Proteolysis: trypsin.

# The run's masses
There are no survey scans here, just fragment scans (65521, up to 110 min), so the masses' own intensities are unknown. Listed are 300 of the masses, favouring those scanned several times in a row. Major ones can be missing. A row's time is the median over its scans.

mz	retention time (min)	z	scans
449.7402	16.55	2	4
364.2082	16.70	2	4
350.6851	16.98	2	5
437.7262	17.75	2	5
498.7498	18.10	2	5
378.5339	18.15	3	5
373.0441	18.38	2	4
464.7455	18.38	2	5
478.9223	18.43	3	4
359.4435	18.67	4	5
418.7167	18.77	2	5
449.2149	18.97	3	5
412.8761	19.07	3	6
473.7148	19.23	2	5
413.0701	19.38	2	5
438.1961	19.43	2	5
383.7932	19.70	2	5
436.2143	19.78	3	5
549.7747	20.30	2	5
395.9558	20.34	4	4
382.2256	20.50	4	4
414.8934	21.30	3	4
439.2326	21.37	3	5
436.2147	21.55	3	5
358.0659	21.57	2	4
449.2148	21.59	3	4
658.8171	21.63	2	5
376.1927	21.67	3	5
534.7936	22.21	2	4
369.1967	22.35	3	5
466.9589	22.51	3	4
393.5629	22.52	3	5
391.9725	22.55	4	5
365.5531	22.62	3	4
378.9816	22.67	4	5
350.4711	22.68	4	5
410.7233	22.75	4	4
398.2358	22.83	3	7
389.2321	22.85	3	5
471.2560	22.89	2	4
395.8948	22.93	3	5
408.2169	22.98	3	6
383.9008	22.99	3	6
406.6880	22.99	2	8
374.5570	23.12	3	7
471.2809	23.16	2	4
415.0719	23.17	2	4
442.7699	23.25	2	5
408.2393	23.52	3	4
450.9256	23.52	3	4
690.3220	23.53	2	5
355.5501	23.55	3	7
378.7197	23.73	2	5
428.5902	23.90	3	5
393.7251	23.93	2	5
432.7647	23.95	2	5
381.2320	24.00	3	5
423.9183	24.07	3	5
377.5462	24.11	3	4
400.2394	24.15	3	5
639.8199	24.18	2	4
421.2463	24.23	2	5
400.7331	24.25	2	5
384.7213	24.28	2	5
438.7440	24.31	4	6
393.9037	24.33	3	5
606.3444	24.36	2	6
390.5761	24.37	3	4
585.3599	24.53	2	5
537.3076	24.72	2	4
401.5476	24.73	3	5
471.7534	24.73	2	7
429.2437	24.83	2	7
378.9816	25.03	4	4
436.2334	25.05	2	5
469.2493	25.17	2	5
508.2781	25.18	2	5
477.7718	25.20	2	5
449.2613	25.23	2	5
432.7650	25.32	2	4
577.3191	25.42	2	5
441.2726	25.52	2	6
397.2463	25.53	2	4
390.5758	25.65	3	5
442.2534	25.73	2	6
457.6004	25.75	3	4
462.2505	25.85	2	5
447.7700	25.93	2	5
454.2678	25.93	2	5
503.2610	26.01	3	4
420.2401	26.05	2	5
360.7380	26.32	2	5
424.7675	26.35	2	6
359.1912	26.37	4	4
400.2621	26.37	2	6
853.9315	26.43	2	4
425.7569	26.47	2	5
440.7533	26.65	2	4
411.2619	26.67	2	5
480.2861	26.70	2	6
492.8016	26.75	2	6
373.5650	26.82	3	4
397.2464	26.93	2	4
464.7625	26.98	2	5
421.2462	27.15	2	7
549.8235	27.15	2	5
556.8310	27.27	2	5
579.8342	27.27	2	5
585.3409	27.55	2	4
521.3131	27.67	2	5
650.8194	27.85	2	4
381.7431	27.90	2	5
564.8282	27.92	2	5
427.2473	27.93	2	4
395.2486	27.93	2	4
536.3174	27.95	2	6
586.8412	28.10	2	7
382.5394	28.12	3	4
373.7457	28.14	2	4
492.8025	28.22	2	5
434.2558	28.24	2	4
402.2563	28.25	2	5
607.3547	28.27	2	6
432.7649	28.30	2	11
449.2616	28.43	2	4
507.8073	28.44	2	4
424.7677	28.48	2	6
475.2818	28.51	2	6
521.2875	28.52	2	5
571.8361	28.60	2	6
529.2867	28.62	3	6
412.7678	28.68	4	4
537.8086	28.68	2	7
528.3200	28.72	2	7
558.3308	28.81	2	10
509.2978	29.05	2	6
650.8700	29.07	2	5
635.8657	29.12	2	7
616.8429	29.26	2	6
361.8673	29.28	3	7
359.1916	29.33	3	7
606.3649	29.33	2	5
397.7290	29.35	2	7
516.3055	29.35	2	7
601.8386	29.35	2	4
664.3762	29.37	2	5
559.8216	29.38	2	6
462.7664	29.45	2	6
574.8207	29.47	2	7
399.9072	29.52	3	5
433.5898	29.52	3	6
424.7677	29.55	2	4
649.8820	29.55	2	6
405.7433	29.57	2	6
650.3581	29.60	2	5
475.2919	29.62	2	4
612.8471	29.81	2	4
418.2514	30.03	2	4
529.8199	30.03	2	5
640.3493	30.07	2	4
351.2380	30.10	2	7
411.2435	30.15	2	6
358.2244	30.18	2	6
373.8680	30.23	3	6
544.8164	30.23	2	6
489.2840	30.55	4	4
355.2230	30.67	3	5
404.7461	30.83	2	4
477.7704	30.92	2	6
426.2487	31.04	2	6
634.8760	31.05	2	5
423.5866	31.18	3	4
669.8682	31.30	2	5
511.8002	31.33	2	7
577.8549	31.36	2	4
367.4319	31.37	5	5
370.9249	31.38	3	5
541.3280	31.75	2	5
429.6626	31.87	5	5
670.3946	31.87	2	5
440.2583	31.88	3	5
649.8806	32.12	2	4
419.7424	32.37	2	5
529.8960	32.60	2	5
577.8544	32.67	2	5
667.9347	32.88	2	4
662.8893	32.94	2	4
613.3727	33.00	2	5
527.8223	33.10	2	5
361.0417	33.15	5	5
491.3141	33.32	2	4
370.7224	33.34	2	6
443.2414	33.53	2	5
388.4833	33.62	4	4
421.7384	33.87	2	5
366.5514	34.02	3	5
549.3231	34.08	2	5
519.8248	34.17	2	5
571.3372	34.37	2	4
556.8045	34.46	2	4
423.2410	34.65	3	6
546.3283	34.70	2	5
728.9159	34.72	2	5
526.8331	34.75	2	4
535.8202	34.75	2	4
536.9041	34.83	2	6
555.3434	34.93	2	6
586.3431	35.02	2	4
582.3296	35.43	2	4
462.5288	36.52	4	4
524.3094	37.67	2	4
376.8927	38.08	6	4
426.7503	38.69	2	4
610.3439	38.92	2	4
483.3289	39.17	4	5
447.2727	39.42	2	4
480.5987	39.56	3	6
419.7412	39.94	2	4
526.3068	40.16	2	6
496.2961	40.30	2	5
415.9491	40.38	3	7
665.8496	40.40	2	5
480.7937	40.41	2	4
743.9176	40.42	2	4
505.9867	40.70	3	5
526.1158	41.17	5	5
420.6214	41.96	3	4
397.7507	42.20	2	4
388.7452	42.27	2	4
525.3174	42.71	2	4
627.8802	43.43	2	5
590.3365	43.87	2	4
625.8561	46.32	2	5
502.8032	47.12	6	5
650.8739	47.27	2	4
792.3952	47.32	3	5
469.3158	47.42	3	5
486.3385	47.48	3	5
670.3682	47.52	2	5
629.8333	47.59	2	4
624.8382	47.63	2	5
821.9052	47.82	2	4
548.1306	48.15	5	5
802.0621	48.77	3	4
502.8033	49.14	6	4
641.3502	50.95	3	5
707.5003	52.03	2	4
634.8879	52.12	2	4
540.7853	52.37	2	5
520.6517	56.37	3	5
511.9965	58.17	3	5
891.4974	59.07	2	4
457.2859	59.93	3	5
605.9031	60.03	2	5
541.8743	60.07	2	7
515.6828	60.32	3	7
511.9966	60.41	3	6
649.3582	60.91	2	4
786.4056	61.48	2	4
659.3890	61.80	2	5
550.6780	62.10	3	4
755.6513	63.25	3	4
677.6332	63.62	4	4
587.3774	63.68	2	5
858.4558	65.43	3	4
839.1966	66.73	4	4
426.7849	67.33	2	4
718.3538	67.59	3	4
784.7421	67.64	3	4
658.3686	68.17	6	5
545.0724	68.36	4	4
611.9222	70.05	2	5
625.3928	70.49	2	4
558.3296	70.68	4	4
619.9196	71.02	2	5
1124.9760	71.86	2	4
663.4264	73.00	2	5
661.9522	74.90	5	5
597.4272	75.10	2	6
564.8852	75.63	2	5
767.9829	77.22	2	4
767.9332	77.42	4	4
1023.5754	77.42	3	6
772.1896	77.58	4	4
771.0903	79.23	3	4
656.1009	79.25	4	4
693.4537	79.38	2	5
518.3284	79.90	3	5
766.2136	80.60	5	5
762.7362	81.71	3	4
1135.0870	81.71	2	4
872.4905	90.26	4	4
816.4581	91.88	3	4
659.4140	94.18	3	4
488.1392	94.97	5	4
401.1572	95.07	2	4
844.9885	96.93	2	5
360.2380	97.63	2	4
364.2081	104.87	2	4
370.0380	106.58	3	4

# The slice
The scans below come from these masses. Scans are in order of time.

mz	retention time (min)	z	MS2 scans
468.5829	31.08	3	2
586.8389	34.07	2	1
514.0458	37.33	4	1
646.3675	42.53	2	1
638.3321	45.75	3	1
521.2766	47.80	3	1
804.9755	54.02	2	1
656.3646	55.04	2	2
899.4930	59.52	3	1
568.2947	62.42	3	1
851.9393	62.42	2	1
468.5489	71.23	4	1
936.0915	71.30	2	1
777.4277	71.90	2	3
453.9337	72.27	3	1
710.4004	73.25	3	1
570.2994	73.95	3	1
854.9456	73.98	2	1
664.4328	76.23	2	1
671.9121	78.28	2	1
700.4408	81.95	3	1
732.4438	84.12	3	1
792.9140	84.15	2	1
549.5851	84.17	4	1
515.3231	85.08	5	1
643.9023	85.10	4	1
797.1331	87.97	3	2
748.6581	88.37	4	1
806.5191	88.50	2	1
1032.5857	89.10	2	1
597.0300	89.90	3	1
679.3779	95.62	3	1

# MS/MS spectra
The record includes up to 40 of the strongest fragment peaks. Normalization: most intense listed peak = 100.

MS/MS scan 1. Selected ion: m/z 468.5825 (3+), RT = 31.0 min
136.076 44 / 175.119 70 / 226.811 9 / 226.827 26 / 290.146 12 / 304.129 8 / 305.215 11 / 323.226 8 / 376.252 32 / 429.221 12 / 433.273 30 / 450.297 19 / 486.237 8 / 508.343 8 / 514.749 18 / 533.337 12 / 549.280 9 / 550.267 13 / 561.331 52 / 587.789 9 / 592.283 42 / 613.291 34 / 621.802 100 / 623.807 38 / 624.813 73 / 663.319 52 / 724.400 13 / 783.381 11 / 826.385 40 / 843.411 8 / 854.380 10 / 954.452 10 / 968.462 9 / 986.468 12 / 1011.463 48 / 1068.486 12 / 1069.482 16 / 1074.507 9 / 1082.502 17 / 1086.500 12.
Explained peaks:
- 136.076: Imm-Y
- 175.119: y1
- 290.146: y2
- 305.215: whole tag
- 376.252: b1
- 429.221: y3-NH3
- 433.273: b2
- 486.237: y7^2+
- 514.749: y8^2+
- 533.337: a3
- 561.331: b3
- 592.283: y4-NH3
- 663.319: y5-NH3
- 724.400: b4
- 826.385: y6-NH3
- 843.411: y6
- 1011.463: y8-NH3
Likeliest peptide: [TMTpro]-AGQYAYRDR
Certainty: almost certain

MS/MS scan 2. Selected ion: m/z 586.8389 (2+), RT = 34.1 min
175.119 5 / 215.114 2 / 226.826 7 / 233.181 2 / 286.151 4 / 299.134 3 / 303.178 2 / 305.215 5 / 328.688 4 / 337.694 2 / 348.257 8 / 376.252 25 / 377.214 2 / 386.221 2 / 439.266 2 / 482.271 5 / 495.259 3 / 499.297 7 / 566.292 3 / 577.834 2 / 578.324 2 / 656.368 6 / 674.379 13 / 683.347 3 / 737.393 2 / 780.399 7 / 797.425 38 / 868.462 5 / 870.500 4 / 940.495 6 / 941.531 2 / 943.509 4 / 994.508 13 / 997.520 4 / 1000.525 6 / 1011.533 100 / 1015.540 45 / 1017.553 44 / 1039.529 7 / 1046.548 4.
Explained peaks:
- 175.119: y1
- 215.114: y2-NH3
- 286.151: y3-NH3
- 299.134: internal PNS
- 303.178: y3
- 305.215: whole tag
- 348.257: a1
- 376.252: b1
- 482.271: y5-NH3
- 495.259: internal PNSPV
- 499.297: y5
- 566.292: internal PNSPVA
- 577.834: p-H2O^2+
- 578.324: p-NH3^2+
- 656.368: b4-H2O
- 674.379: b4
- 683.347: y7-NH3
- 780.399: y8-NH3
- 797.425: y8
- 870.500: b6
- 941.531: b7
Likeliest peptide: [TMTpro]-APNSPVAGR
Certainty: almost certain

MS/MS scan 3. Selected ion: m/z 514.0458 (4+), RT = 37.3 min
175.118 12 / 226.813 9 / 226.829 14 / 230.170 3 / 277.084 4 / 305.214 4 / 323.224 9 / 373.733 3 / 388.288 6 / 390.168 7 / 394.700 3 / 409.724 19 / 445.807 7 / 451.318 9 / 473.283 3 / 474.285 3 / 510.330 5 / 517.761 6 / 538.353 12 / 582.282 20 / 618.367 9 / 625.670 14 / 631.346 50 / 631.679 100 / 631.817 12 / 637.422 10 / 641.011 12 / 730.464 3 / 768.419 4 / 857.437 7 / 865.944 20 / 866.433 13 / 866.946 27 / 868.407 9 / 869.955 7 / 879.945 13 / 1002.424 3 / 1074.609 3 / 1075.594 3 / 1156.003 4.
Explained peaks:
- 175.118: y1
- 305.214: whole tag
- 409.724: b5^2+
- 445.807: y5^2+
- 510.330: y6^2+
- 517.761: b7^2+
- 582.282: b8^2+
- 618.367: y8^2+
- 631.817: b9^2+
- 768.419: y11^2+
Likeliest peptide: [TMTpro]-GRGQDSEEVIAK[TMTpro]R
Certainty: almost certain

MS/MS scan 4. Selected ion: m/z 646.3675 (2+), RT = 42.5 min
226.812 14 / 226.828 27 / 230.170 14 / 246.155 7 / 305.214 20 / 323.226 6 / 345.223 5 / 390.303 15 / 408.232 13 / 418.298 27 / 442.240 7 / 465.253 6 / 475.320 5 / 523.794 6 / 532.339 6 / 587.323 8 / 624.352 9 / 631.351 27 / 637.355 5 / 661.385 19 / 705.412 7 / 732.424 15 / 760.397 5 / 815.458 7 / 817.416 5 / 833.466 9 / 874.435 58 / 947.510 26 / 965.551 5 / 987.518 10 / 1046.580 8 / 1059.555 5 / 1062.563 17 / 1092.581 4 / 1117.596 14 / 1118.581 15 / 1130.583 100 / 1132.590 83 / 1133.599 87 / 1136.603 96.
Explained peaks:
- 246.155: y2
- 305.214: whole tag
- 345.223: y3
- 390.303: a1
- 418.298: b1
- 442.240: y4-NH3
- 475.320: b2
- 532.339: b3
- 631.351: y6
- 637.355: p-H2O^2+
- 661.385: b4
- 732.424: b5
- 760.397: y7
- 815.458: b6-H2O
- 817.416: y8
- 833.466: b6
- 874.435: y9
- 947.510: b7
- 1046.580: b8
Likeliest peptide: [TMTpro]-IGGEATNVAR
Certainty: almost certain

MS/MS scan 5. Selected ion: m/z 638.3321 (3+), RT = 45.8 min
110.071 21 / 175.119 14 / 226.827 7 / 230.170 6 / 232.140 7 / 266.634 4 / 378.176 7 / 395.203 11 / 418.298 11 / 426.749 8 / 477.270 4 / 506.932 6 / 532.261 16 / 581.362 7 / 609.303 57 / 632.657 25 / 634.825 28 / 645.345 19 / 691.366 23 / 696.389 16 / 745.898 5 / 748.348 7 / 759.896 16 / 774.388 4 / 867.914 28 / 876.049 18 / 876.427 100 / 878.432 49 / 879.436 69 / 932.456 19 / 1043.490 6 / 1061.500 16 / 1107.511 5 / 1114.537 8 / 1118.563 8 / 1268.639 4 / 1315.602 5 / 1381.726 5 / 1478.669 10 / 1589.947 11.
Explained peaks:
- 110.071: Imm-H
- 175.119: y1
- 232.140: y2
- 266.634: y4^2+
- 378.176: y3-NH3
- 395.203: y3
- 418.298: b1
- 426.749: b4^2+
- 532.261: y4
- 581.362: b2
- 609.303: y10^2+
- 632.657: p-NH3^3+
- 634.825: b8^2+
- 645.345: y5
- 691.366: b9^2+
- 696.389: b3
- 748.348: y12^2+
- 759.896: b10^2+
- 774.388: y6
- 932.456: y8
- 1043.490: y9-H2O
- 1061.500: y9
- 1268.639: b8
- 1315.602: y11-NH3
- 1381.726: b9
- 1478.669: y12-NH3
Likeliest peptide: [TMTpro]-IYDRETGEIHYGR
Certainty: almost certain

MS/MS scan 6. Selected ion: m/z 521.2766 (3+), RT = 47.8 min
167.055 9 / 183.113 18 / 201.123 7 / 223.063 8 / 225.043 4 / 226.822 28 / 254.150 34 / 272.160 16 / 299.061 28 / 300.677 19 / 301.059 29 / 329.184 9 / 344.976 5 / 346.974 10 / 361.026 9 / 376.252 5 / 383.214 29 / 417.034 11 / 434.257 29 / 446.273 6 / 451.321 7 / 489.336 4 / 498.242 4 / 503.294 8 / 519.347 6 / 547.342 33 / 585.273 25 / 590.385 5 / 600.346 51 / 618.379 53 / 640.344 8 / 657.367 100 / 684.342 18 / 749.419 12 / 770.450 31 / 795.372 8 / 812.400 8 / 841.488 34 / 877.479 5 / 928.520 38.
Explained peaks:
- 383.214: y3
- 434.257: b1
- 498.242: y4
- 519.347: a2
- 547.342: b2
- 585.273: y5
- 590.385: a3
- 618.379: b3
- 684.342: y6
- 749.419: b4
- 795.372: y7-NH3
- 812.400: y7
- 877.479: b5
Likeliest peptide: [TMTpro]-ELAMQVSDHAR isolated at M+1
Certainty: almost certain

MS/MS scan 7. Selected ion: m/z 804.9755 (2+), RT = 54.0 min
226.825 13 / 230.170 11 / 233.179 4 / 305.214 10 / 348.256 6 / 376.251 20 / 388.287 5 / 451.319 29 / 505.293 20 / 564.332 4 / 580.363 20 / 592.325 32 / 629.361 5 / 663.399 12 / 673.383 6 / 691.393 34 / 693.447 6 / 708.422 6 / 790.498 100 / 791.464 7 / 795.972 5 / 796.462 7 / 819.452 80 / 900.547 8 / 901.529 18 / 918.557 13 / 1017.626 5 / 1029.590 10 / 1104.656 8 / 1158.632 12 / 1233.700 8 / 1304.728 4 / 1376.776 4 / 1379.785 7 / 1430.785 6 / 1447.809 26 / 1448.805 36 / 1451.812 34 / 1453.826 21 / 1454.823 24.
Explained peaks:
- 305.214: whole tag
- 348.256: a1
- 376.251: b1
- 451.319: y1
- 505.293: b2
- 564.332: a3
- 580.363: y2
- 592.325: b3
- 663.399: a4
- 673.383: b4-H2O
- 691.393: b4
- 693.447: y3
- 790.498: y4
- 795.972: p-H2O^2+
- 796.462: p-NH3^2+
- 819.452: b5
- 900.547: y5-H2O
- 901.529: y5-NH3
- 918.557: y5
- 1017.626: y6
- 1029.590: b7
- 1104.656: y7
- 1158.632: b8
- 1233.700: y8
Likeliest peptide: [TMTpro]-AESVQPLEK[TMTpro]
Certainty: almost certain

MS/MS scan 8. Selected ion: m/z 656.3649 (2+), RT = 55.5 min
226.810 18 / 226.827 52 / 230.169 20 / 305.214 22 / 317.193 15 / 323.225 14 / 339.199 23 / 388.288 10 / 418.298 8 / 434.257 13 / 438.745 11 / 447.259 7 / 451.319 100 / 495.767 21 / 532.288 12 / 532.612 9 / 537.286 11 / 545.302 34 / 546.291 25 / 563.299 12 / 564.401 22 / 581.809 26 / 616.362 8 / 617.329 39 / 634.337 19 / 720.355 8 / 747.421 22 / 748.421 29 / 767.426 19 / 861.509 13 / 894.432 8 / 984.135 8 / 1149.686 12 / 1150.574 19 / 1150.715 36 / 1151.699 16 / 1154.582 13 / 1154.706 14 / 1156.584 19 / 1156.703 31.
Explained peaks:
- 305.214: whole tag
- 317.193: y3
- 418.298: b1
- 545.302: y5
- 767.426: b4
- 894.432: y8
Likeliest peptide: [TMTpro]-IAYN[Deamidated]VEAAR
Certainty: less likely

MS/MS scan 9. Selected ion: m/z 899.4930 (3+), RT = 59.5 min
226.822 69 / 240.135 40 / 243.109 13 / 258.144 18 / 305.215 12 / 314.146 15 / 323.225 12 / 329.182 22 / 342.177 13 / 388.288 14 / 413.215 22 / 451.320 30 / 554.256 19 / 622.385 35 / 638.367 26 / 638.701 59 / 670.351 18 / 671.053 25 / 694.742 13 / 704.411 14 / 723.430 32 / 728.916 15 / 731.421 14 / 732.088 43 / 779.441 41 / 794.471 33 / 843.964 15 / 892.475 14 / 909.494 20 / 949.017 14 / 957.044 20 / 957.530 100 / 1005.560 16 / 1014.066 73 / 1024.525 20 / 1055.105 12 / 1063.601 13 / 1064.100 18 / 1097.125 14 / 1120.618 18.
Explained peaks:
- 240.135: b3-H2O
- 243.109: internal QN
- 258.144: b3
- 305.215: whole tag
- 314.146: internal AQN
- 329.182: b4
- 342.177: internal QNV
- 413.215: internal VAQN
- 451.320: y1
- 554.256: b6-NH3
- 622.385: y3
- 670.351: b7
- 723.430: y4
- 728.916: y8^2+
- 779.441: y9^2+
- 794.471: y5
- 843.964: y10^2+
- 892.475: y6-NH3
- 909.494: y6
- 949.017: y12-NH3^2+
- 957.530: y12^2+
- 1005.560: y13-NH3^2+
- 1014.066: y13^2+
- 1024.525: y7
- 1063.601: y14^2+
- 1064.100: y14^2+ M+1
- 1120.618: y15^2+
Likeliest peptide: ASVAQNVILNETK[TMTpro]DDATGNK[TMTpro]
Certainty: almost certain

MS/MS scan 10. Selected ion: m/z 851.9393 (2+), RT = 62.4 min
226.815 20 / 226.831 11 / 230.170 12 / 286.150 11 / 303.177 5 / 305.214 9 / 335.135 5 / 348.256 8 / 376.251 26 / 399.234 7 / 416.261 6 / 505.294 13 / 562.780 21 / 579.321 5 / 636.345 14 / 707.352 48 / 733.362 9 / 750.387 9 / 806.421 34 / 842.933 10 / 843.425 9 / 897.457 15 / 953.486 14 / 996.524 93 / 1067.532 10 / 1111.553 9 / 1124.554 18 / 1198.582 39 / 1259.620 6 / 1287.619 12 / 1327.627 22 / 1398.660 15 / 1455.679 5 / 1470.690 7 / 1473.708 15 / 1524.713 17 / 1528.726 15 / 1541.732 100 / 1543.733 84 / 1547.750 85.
Explained peaks:
- 286.150: y2-NH3
- 303.177: y2
- 305.214: whole tag
- 335.135: internal NGY
- 348.256: a1
- 376.251: b1
- 399.234: y3-NH3
- 416.261: y3
- 505.294: b2
- 579.321: y4
- 636.345: y5
- 707.352: b4
- 733.362: y6-NH3
- 750.387: y6
- 806.421: b5
- 842.933: p-H2O^2+
- 843.425: p-NH3^2+
- 897.457: y7
- 953.486: b6
- 996.524: y8
- 1067.532: b7
- 1111.553: y9
- 1124.554: b8
- 1198.582: y10
- 1259.620: a9
- 1287.619: b9
- 1327.627: y11
Likeliest peptide: [TMTpro]-AESDVFNGYIQR
Certainty: almost certain

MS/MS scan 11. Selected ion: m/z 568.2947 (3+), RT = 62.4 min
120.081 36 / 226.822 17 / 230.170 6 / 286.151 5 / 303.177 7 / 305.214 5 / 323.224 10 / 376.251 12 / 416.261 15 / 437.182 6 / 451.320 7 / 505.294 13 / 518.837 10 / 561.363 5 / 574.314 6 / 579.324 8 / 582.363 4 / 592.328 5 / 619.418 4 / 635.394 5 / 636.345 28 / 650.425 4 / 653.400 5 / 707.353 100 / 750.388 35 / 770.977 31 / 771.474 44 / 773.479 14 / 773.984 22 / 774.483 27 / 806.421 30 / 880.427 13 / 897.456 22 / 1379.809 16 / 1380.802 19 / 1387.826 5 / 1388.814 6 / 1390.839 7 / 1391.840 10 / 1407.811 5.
The same neutral mass as scan 10, in a different charge state and at about the same time. Recurring here: that scan's b4, b5, y2, y3, y4, y5, y6 and y7.
Explained peaks:
- 120.081: Imm-F
- 286.151: y2-NH3
- 303.177: y2
- 305.214: whole tag
- 376.251: b1
- 416.261: y3
- 505.294: b2
- 574.314: b3-H2O
- 579.324: y4
- 592.328: b3
- 636.345: y5
- 707.353: b4
- 750.388: y6
- 806.421: b5
- 880.427: y7-NH3
- 897.456: y7
Likeliest peptide: [TMTpro]-AESDVFNGYIQR
Certainty: almost certain

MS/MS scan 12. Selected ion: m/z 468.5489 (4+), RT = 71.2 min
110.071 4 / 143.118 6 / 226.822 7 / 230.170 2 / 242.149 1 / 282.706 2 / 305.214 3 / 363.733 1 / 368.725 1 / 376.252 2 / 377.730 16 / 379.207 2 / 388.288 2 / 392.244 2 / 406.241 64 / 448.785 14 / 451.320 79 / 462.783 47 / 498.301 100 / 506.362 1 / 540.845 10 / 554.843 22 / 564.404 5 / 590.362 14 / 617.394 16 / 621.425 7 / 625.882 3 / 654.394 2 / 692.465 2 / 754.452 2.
Explained peaks:
- 110.071: Imm-H
- 242.149: internal IQ
- 282.706: y2^2+
- 305.214: whole tag
- 368.725: b4-H2O^2+
- 376.252: b1
- 377.730: b4^2+
- 379.207: internal IQH
- 406.241: b5^2+
- 451.320: y1
- 462.783: b6^2+
- 498.301: b7^2+
- 554.843: b8^2+
- 564.404: y2
- 590.362: b9^2+
- 617.394: b3
- 621.425: y3
- 625.882: b10^2+
- 654.394: b11^2+
- 692.465: y4
- 754.452: b4
Likeliest peptide: [TMTpro]-AIQHGLAIAAGIK[TMTpro]
Certainty: almost certain

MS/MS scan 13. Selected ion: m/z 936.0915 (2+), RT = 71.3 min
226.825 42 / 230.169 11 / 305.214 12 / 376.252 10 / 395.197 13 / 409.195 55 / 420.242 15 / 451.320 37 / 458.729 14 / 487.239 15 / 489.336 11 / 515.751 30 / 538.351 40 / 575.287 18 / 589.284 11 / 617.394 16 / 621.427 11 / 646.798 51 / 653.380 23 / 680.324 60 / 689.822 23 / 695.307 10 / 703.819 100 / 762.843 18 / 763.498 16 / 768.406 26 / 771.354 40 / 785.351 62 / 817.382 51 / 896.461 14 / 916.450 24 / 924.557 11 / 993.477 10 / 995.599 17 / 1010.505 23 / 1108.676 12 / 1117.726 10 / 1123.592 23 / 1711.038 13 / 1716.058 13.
Same neutral mass as scan 12, in a different charge state and at about the same time. Shared peaks include that scan's b1, b3, y1 and y3.
Explained peaks:
- 305.214: whole tag
- 376.252: b1
- 451.320: y1
- 489.336: b2
- 617.394: b3
- 621.427: y3
- 763.498: y5
- 924.557: b6
- 995.599: b7
- 1108.676: b8
- 1117.726: y9
Likeliest peptide: [TMTpro]-AIQHGLAIAAGIK[TMTpro]
Certainty: almost certain
Probably co-isolated: [TMTpro]-DM[Oxidation]EHVGGFDNFILNQDDSK[TMTpro]/3 at m/z 935.79, with y2 538.351, y3 653.380, y4 768.406, y5 896.461, y6 1010.505, y7 1123.592

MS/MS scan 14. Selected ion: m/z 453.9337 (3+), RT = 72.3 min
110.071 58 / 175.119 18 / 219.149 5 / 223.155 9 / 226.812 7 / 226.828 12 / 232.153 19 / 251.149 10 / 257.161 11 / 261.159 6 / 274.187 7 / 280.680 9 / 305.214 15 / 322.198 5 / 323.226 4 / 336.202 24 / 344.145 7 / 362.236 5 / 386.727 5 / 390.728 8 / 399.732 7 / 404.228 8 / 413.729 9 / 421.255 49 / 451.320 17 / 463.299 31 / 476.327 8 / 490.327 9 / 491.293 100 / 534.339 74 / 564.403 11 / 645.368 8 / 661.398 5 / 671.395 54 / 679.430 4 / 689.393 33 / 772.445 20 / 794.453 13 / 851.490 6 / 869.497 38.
Explained peaks:
- 110.071: Imm-H
- 175.119: y1
- 223.155: internal HL-CO
- 251.149: internal HL
- 257.161: y2-NH3
- 261.159: internal LF
- 274.187: y2
- 305.214: whole tag
- 336.202: y5^2+
- 386.727: y6^2+
- 404.228: y3-NH3
- 413.729: b4^2+
- 421.255: y3
- 463.299: a1
- 491.293: b1
- 534.339: y4
- 661.398: a3
- 671.395: y5
- 689.393: b3
- 772.445: y6
- 851.490: y7-H2O
- 869.497: y7
Likeliest peptide: [TMTpro]-WPTHLFVR
Certainty: almost certain

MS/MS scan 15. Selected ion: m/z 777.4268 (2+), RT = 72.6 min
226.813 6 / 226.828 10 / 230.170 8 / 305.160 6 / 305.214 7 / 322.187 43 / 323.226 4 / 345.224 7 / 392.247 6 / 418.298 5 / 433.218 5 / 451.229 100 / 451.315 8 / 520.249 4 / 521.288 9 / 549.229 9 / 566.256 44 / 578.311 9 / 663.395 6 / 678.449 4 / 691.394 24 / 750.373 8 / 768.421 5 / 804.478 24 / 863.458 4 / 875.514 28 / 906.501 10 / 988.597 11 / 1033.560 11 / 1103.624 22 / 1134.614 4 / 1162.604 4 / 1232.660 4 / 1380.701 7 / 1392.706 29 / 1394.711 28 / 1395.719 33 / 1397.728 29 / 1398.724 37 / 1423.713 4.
Explained peaks:
- 305.160: y2-NH3
- 305.214: whole tag
- 322.187: y2
- 392.247: b1
- 433.218: y3-H2O
- 451.229: y3
- 521.288: b2
- 549.229: y4-NH3
- 566.256: y4
- 578.311: b3
- 663.395: a4
- 691.394: b4
- 750.373: y6
- 768.421: p-H2O^2+
- 804.478: b5
- 863.458: y7
- 875.514: b6
- 988.597: b7
- 1033.560: y9
- 1103.624: b8
- 1162.604: y10
- 1232.660: b9
Likeliest peptide: [TMTpro]-SEGLIAIN[Deamidated]EFR
Certainty: almost certain

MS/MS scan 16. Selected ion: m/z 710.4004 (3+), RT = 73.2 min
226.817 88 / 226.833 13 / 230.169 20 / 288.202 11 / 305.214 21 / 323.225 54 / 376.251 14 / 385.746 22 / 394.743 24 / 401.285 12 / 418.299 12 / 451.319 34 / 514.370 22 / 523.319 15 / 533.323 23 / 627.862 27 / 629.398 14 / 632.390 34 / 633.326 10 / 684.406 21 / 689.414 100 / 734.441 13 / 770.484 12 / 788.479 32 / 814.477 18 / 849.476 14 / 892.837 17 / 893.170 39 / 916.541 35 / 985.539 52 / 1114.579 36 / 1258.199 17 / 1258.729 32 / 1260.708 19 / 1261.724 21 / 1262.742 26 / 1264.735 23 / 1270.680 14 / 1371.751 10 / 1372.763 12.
Explained peaks:
- 288.202: y2
- 305.214: whole tag
- 401.285: y3
- 514.370: y4
- 533.323: b2
- 629.398: y5
- 632.390: b3
- 689.414: b4
- 788.479: b5
- 814.477: y7
- 916.541: b7
- 985.539: y9
- 1114.579: y10
- 1270.680: y12
Likeliest peptide: [TMTpro]-EVVGVAGVEGNGQDILIR
Certainty: almost certain

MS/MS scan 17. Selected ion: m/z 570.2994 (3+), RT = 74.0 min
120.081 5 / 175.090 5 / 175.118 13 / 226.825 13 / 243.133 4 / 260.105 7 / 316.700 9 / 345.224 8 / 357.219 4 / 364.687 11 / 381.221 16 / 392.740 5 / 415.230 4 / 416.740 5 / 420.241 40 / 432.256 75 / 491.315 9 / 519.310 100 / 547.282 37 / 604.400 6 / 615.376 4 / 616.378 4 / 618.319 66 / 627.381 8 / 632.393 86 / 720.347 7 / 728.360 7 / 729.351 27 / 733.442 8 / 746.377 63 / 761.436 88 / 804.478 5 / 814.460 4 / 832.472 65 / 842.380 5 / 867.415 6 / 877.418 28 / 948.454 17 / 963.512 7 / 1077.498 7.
Explained peaks:
- 175.118: y1
- 243.133: internal LE
- 260.105: internal MQ
- 345.224: y3
- 364.687: y7-H2O^2+
- 415.230: y4-NH3
- 420.241: b1
- 432.256: y4
- 491.315: a2
- 519.310: b2
- 547.282: y5
- 604.400: a3
- 618.319: y6
- 632.393: b3
- 728.360: y7-H2O
- 729.351: y7-NH3
- 733.442: a4
- 746.377: y7
- 761.436: b4
- 804.478: a5
- 814.460: b5-H2O
- 832.472: b5
- 877.418: y8
- 948.454: y9
- 963.512: b6
- 1077.498: y10
Likeliest peptide: [TMTpro]-DVLEAMQADSGIR
Certainty: almost certain

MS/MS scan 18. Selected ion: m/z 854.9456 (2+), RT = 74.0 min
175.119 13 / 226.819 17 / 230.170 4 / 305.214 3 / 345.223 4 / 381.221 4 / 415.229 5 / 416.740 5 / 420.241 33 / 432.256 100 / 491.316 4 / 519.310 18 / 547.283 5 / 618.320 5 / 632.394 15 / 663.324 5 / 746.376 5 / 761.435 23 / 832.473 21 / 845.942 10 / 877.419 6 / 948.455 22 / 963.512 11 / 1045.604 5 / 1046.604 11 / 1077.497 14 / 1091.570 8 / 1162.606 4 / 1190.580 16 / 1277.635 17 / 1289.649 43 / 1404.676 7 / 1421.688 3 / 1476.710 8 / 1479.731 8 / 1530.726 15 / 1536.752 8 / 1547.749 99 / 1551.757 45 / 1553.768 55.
Same neutral mass as scan 17, in a different charge state and at about the same time. The peaks in common include that scan's y3, y4, y5, y6, y7, y8, y9 and y10.
Explained peaks:
- 175.119: y1
- 305.214: whole tag
- 345.223: y3
- 415.229: y4-NH3
- 420.241: b1
- 432.256: y4
- 491.316: a2
- 519.310: b2
- 547.283: y5
- 618.320: y6
- 632.394: b3
- 746.376: y7
- 761.435: b4
- 832.473: b5
- 845.942: p-H2O^2+
- 877.419: y8
- 948.455: y9
- 963.512: b6
- 1077.497: y10
- 1091.570: b7
- 1162.606: b8
- 1190.580: y11
- 1277.635: b9
- 1289.649: y12
- 1421.688: b11
Likeliest peptide: [TMTpro]-DVLEAMQADSGIR
Certainty: almost certain

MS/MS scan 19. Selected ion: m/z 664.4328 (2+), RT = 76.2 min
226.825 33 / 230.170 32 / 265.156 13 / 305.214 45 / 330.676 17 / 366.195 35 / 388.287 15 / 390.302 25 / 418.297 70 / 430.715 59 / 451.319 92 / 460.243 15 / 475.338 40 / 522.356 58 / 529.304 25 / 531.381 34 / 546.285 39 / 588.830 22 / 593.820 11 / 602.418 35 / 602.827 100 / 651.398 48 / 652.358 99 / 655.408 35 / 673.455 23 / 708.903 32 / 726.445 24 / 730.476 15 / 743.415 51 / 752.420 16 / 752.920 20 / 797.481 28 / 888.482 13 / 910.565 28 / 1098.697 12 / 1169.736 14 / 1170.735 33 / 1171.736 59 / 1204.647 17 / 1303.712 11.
Explained peaks:
- 305.214: whole tag
- 390.302: a1
- 418.297: b1
- 451.319: y1
- 531.381: b2
- 602.418: b3
- 655.408: y3
- 673.455: b4
- 726.445: y4
- 730.476: b5
- 797.481: y5
- 910.565: y6
Likeliest peptide: [TMTpro]-LLAAGFK[TMTpro]
Certainty: almost certain

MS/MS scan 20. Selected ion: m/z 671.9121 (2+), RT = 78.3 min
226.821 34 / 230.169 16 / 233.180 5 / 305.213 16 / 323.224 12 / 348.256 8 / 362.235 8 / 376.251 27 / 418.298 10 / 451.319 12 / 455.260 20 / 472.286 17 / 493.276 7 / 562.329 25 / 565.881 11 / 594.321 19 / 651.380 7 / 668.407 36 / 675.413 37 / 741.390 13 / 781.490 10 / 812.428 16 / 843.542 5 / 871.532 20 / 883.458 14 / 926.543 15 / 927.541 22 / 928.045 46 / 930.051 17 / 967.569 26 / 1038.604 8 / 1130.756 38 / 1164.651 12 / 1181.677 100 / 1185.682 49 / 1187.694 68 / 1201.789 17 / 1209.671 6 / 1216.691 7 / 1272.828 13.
Explained peaks:
- 305.213: whole tag
- 348.256: a1
- 376.251: b1
- 455.260: y4-NH3
- 472.286: y4
- 562.329: b2
- 651.380: y6-NH3
- 668.407: y6
- 675.413: b3
- 781.490: y7
- 843.542: a5
- 871.532: b5
- 967.569: y8
Likeliest peptide: [TMTpro]-AWLPVPVTR
Certainty: almost certain

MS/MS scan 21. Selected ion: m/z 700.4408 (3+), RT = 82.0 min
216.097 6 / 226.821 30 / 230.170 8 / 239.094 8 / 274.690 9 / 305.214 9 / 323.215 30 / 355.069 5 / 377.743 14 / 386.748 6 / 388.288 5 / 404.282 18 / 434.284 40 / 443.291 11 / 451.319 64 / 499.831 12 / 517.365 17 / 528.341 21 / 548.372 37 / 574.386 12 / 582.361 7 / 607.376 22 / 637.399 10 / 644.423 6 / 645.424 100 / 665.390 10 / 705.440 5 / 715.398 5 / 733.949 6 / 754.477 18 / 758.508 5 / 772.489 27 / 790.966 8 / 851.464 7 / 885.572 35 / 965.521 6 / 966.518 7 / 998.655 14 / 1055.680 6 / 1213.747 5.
Explained peaks:
- 216.097: internal SQ
- 274.690: y2^2+
- 305.214: whole tag
- 323.215: y3^2+
- 404.282: b1
- 451.319: y1
- 517.365: b2
- 548.372: y2
- 574.386: b3
- 645.424: y3
- 754.477: b5-H2O
- 758.508: y4
- 772.489: b5
- 885.572: b6
- 998.655: b7
- 1055.680: b8
- 1213.747: b10
Likeliest peptide: [TMTpro]-VIGPTLIGASQLPPK[TMTpro]
Certainty: almost certain

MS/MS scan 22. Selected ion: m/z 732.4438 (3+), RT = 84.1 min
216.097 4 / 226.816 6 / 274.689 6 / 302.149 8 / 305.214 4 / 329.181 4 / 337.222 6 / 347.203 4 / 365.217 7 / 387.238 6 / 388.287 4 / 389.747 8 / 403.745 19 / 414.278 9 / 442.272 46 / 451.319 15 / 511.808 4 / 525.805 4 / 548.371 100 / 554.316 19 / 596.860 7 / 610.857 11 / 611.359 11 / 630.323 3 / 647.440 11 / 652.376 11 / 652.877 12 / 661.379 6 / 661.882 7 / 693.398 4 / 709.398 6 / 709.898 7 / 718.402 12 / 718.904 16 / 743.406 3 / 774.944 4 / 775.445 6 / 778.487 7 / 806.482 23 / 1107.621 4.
Explained peaks:
- 216.097: internal TN
- 274.689: y2^2+
- 302.149: internal PFG
- 305.214: whole tag
- 329.181: internal ITN
- 347.203: b4^2+
- 365.217: internal PPGI
- 403.745: b5^2+
- 414.278: a1
- 442.272: b1
- 451.319: y1
- 525.805: b7^2+
- 548.371: y2
- 554.316: b8^2+
- 610.857: b9^2+
- 611.359: b9^2+ M+1
- 630.323: internal PFGITN
- 647.440: y3
- 652.376: b10-H2O^2+
- 652.877: b10-H2O^2+ M+1
- 661.379: b10^2+
- 661.882: b10^2+ M+1
- 693.398: b4
- 709.398: b11-H2O^2+
- 709.898: b11-H2O^2+ M+1
- 718.402: b11^2+
- 718.904: b11^2+ M+1
- 774.944: b12^2+
- 775.445: b12^2+ M+1
- 778.487: a5
- 806.482: b5
- 1107.621: b8
Likeliest peptide: [TMTpro]-HPPGIPFGITNLVPK[TMTpro]
Certainty: almost certain

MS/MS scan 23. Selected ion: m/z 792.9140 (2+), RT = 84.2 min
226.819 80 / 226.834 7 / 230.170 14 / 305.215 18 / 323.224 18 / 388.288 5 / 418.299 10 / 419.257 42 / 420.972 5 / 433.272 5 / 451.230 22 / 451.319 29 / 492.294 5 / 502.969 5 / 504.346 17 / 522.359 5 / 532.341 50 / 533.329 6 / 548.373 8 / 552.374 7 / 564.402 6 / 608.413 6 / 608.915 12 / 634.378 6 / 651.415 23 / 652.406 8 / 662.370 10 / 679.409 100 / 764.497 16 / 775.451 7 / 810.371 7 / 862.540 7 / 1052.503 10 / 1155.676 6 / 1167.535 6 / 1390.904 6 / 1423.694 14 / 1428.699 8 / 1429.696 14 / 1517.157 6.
Explained peaks:
- 305.215: whole tag
- 418.299: b1
- 451.230: y3
- 533.329: b2
- 634.378: a3
- 662.370: b3
- 775.451: b4
- 810.371: y6
- 1052.503: y8
- 1167.535: y9
Likeliest peptide: [TMTpro]-IDEIPFDFER
Certainty: highly likely

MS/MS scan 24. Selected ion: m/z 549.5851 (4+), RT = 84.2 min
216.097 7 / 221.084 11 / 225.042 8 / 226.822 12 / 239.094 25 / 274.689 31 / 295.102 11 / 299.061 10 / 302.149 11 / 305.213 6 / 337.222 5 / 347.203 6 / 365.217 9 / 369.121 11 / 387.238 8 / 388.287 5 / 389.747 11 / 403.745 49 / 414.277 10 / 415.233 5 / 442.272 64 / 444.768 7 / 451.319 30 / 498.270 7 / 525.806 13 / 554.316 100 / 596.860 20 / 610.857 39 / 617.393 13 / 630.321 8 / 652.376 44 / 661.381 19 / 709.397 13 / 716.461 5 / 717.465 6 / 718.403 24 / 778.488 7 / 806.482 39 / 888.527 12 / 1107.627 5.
The same neutral mass as scan 22, at another charge and at about the same time. The peaks in common include that scan's b7^2+, b8, b8^2+, b9^2+, b10^2+, b11^2+, y1 and y2^2+.
Explained peaks:
- 216.097: internal TN
- 274.689: y2^2+
- 302.149: internal PFG
- 305.213: whole tag
- 347.203: b4^2+
- 365.217: internal PPGI
- 403.745: b5^2+
- 414.277: a1
- 415.233: internal GIPF
- 442.272: b1
- 451.319: y1
- 525.806: b7^2+
- 554.316: b8^2+
- 610.857: b9^2+
- 630.321: internal PFGITN
- 652.376: b10-H2O^2+
- 661.381: b10^2+
- 709.397: b11-H2O^2+
- 718.403: b11^2+
- 778.488: a5
- 806.482: b5
- 1107.627: b8
Likeliest peptide: [TMTpro]-HPPGIPFGITNLVPK[TMTpro]
Certainty: almost certain

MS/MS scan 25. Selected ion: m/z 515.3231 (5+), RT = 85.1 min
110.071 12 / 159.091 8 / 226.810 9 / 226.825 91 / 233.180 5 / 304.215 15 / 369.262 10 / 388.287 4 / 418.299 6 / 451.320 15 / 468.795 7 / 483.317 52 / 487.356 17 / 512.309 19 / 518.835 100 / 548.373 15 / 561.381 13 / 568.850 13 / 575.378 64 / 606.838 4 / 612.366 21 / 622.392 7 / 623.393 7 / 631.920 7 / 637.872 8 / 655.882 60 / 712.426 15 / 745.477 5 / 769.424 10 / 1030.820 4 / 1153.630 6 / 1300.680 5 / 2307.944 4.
Explained peaks:
- 304.215: y2^2+
- 369.262: b1^2+
- 468.795: y5^2+
- 483.317: b3^2+
- 512.309: y6^2+
- 518.835: b4^2+
- 568.850: y7^2+
- 575.378: b5^2+
- 612.366: y8^2+
- 631.920: b6^2+
- 655.882: y9^2+
- 712.426: y10^2+
Likeliest peptide: [TMTpro]-K[TMTpro]IDAIISSLSITDK[TMTpro]R
Certainty: almost certain

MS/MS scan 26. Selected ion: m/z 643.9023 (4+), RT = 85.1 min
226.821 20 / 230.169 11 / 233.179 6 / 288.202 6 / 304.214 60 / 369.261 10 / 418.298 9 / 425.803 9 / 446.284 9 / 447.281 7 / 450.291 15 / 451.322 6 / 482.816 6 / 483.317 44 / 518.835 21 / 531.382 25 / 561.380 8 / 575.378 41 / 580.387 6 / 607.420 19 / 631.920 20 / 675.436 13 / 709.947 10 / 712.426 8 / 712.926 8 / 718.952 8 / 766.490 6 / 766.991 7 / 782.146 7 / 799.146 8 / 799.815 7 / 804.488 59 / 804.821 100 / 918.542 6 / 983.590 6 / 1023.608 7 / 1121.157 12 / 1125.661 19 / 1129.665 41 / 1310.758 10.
Same neutral mass as scan 25, at another charge and at about the same time. Recurring here: that scan's b1^2+, b3^2+, b4^2+, b5^2+, b6^2+, y2^2+ and y10^2+.
Explained peaks:
- 304.214: y2^2+
- 369.261: b1^2+
- 425.803: b2^2+
- 483.317: b3^2+
- 518.835: b4^2+
- 575.378: b5^2+
- 607.420: y2
- 631.920: b6^2+
- 675.436: b7^2+
- 709.947: b8-H2O^2+
- 712.426: y10^2+
- 712.926: y10^2+ M+1
- 718.952: b8^2+
- 766.490: b9-H2O^2+
- 766.991: b9-H2O^2+ M+1
- 804.488: y12^2+
- 918.542: y14^2+
- 983.590: b13^2+
- 1023.608: y6
- 1310.758: y9
Likeliest peptide: [TMTpro]-K[TMTpro]IDAIISSLSITDK[TMTpro]R
Certainty: almost certain

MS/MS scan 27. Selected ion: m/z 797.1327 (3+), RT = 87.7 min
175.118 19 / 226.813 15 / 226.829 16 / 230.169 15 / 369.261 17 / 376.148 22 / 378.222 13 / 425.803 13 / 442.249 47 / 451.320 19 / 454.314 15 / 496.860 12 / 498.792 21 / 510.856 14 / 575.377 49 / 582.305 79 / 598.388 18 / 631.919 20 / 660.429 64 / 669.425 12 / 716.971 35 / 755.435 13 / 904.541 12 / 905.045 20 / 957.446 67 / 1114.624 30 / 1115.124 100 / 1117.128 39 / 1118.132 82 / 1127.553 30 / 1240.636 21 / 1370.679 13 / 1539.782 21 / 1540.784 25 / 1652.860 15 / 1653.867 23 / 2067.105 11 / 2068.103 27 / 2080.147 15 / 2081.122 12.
Explained peaks:
- 175.118: y1
- 369.261: b1^2+
- 376.148: internal PYD
- 425.803: b2^2+
- 454.314: b3^2+
- 510.856: b4^2+
- 575.377: b5^2+
- 582.305: y4
- 631.919: b6^2+
- 660.429: b7^2+
- 716.971: b8^2+
- 904.541: b11^2+
- 905.045: b11^2+ M+1
- 957.446: y7
- 1127.553: y9
- 1240.636: y10
- 1539.782: y13
- 1540.784: y13 M+1
- 1652.860: y14
- 1653.867: y14 M+1
Likeliest peptide: [TMTpro]-K[TMTpro]IGLELGLPYDMLYR
Certainty: almost certain

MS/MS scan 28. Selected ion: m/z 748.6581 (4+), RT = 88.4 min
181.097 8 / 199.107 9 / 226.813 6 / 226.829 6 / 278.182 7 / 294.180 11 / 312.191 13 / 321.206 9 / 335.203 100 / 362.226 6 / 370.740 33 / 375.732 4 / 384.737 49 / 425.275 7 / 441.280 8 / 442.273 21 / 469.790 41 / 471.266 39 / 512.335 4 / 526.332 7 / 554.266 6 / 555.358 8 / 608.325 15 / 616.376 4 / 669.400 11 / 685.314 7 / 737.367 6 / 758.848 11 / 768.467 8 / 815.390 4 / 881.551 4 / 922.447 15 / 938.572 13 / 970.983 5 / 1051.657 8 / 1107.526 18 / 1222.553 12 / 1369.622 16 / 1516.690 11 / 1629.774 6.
Explained peaks:
- 181.097: internal PT-H2O
- 199.107: internal PT
- 278.182: b2^2+
- 294.180: internal LPT-H2O
- 312.191: internal LPT
- 335.203: b3^2+
- 375.732: b4-H2O^2+
- 384.737: b4^2+
- 425.275: internal LPTI
- 441.280: b5^2+
- 442.273: b1
- 469.790: b6^2+
- 471.266: y4
- 526.332: b7^2+
- 554.266: y10^2+
- 555.358: b2
- 608.325: y5
- 616.376: b9-H2O^2+
- 669.400: b3
- 685.314: y12^2+
- 737.367: y6
- 758.848: y13^2+
- 768.467: b4
- 815.390: y14^2+
- 881.551: b5
- 922.447: y8
- 938.572: b6
- 970.983: y17^2+
- 1051.657: b7
- 1107.526: y10
- 1222.553: y11
- 1369.622: y12
- 1516.690: y13
- 1629.774: y14
Likeliest peptide: [TMTpro]-HLNVLGLPTILFFDGQGQEHPQAR
Certainty: almost certain

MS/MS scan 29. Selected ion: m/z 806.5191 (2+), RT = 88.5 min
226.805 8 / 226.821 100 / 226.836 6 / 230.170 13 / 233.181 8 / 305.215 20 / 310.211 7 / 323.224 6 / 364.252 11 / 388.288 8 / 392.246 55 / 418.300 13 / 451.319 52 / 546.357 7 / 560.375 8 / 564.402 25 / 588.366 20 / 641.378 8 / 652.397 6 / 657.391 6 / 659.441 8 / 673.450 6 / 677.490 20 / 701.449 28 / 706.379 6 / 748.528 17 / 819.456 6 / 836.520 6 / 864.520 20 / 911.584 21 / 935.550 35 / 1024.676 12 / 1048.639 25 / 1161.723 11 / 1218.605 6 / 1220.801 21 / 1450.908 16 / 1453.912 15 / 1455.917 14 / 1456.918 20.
Explained peaks:
- 305.215: whole tag
- 310.211: internal PVL
- 364.252: a1
- 392.246: b1
- 451.319: y1
- 560.375: a3
- 564.402: y2
- 588.366: b3
- 677.490: y3
- 701.449: b4
- 748.528: y4
- 836.520: a5
- 864.520: b5
- 911.584: y5
- 935.550: b6
- 1024.676: y6
- 1048.639: b7
- 1161.723: b8
- 1220.801: y8
Likeliest peptide: [TMTpro]-SPVLYALLK[TMTpro]
Certainty: almost certain

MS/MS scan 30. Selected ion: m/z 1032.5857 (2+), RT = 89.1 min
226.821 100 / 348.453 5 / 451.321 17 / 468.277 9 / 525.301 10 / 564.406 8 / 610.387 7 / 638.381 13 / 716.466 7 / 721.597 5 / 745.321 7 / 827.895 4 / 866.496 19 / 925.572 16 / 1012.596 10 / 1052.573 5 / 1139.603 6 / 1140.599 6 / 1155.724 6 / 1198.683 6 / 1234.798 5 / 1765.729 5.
Explained peaks:
- 451.321: y1
- 468.277: b1
- 525.301: b2
- 564.406: y2
- 610.387: a3
- 638.381: b3
- 866.496: b5
- 925.572: y5
- 1012.596: y6
- 1052.573: b6
- 1139.603: b7
- 1140.599: b7 M+1
- 1198.683: y7
Likeliest peptide: [TMTpro]-YGILDWSPTYLK[TMTpro]
Certainty: almost certain

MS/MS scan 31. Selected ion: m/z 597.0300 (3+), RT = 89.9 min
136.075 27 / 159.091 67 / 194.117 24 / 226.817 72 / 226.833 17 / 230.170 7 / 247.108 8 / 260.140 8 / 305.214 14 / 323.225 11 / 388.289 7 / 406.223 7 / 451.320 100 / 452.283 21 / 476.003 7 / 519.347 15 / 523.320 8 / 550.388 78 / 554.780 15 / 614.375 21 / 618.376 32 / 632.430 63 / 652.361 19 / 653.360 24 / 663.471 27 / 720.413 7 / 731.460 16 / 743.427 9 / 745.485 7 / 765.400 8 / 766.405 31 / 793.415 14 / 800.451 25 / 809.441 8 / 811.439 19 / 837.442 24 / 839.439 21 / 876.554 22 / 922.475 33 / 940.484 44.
Explained peaks:
- 136.075: Imm-Y
- 305.214: whole tag
- 451.320: y1
- 519.347: b2
- 632.430: b3
- 743.427: y3
- 800.451: y4
- 876.554: b5
Likeliest peptide: [TMTpro]-ITLPFLGEYK[TMTpro]
Certainty: almost certain

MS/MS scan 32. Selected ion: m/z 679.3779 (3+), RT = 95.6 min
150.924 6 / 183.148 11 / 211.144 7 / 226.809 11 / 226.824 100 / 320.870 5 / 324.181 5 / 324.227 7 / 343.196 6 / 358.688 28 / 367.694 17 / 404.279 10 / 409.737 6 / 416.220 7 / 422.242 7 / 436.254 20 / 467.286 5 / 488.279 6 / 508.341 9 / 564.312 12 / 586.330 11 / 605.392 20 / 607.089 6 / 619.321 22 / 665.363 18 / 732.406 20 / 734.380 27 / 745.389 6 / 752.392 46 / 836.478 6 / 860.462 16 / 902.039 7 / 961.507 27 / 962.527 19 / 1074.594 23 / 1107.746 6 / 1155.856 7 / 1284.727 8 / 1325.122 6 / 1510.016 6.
Explained peaks:
- 183.148: internal PL-CO
- 211.144: internal PL
- 324.227: internal PLL
- 343.196: internal LTQ
- 436.254: b1
- 488.279: y4
- 564.312: b2
- 619.321: y5
- 665.363: b3
- 732.406: y6
- 734.380: b4-H2O
- 752.392: b4
- 860.462: y7
- 961.507: y8
- 962.527: b6
- 1074.594: y9
- 1284.727: y11
Likeliest peptide: [TMTpro]-MQTSPLLTQLMEALR
Certainty: almost certain

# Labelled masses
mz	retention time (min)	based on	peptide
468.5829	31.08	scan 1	[TMTpro]-AGQYAYRDR
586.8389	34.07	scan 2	[TMTpro]-APNSPVAGR
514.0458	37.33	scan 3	[TMTpro]-GRGQDSEEVIAK[TMTpro]R
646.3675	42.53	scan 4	[TMTpro]-IGGEATNVAR
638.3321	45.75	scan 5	[TMTpro]-IYDRETGEIHYGR
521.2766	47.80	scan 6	[TMTpro]-ELAMQVSDHAR isolated at M+1
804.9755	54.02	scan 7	[TMTpro]-AESVQPLEK[TMTpro]
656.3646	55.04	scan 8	[TMTpro]-IAYN[Deamidated]VEAAR (only a guess)
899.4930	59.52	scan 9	ASVAQNVILNETK[TMTpro]DDATGNK[TMTpro]
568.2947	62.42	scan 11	[TMTpro]-AESDVFNGYIQR
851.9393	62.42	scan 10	[TMTpro]-AESDVFNGYIQR
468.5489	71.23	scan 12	[TMTpro]-AIQHGLAIAAGIK[TMTpro]
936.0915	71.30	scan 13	[TMTpro]-AIQHGLAIAAGIK[TMTpro]
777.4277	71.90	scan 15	[TMTpro]-SEGLIAIN[Deamidated]EFR
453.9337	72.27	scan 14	[TMTpro]-WPTHLFVR
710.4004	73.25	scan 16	[TMTpro]-EVVGVAGVEGNGQDILIR
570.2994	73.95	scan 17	[TMTpro]-DVLEAMQADSGIR
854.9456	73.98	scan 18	[TMTpro]-DVLEAMQADSGIR
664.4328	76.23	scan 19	[TMTpro]-LLAAGFK[TMTpro]
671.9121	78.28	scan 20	[TMTpro]-AWLPVPVTR
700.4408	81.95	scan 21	[TMTpro]-VIGPTLIGASQLPPK[TMTpro]
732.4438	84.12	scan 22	[TMTpro]-HPPGIPFGITNLVPK[TMTpro]
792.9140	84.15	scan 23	[TMTpro]-IDEIPFDFER
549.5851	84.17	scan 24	[TMTpro]-HPPGIPFGITNLVPK[TMTpro]
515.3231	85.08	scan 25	[TMTpro]-K[TMTpro]IDAIISSLSITDK[TMTpro]R
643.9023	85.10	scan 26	[TMTpro]-K[TMTpro]IDAIISSLSITDK[TMTpro]R
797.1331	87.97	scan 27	[TMTpro]-K[TMTpro]IGLELGLPYDMLYR
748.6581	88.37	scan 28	[TMTpro]-HLNVLGLPTILFFDGQGQEHPQAR
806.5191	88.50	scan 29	[TMTpro]-SPVLYALLK[TMTpro]
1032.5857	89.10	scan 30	[TMTpro]-YGILDWSPTYLK[TMTpro]
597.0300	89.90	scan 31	[TMTpro]-ITLPFLGEYK[TMTpro]
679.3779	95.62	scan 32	[TMTpro]-MQTSPLLTQLMEALR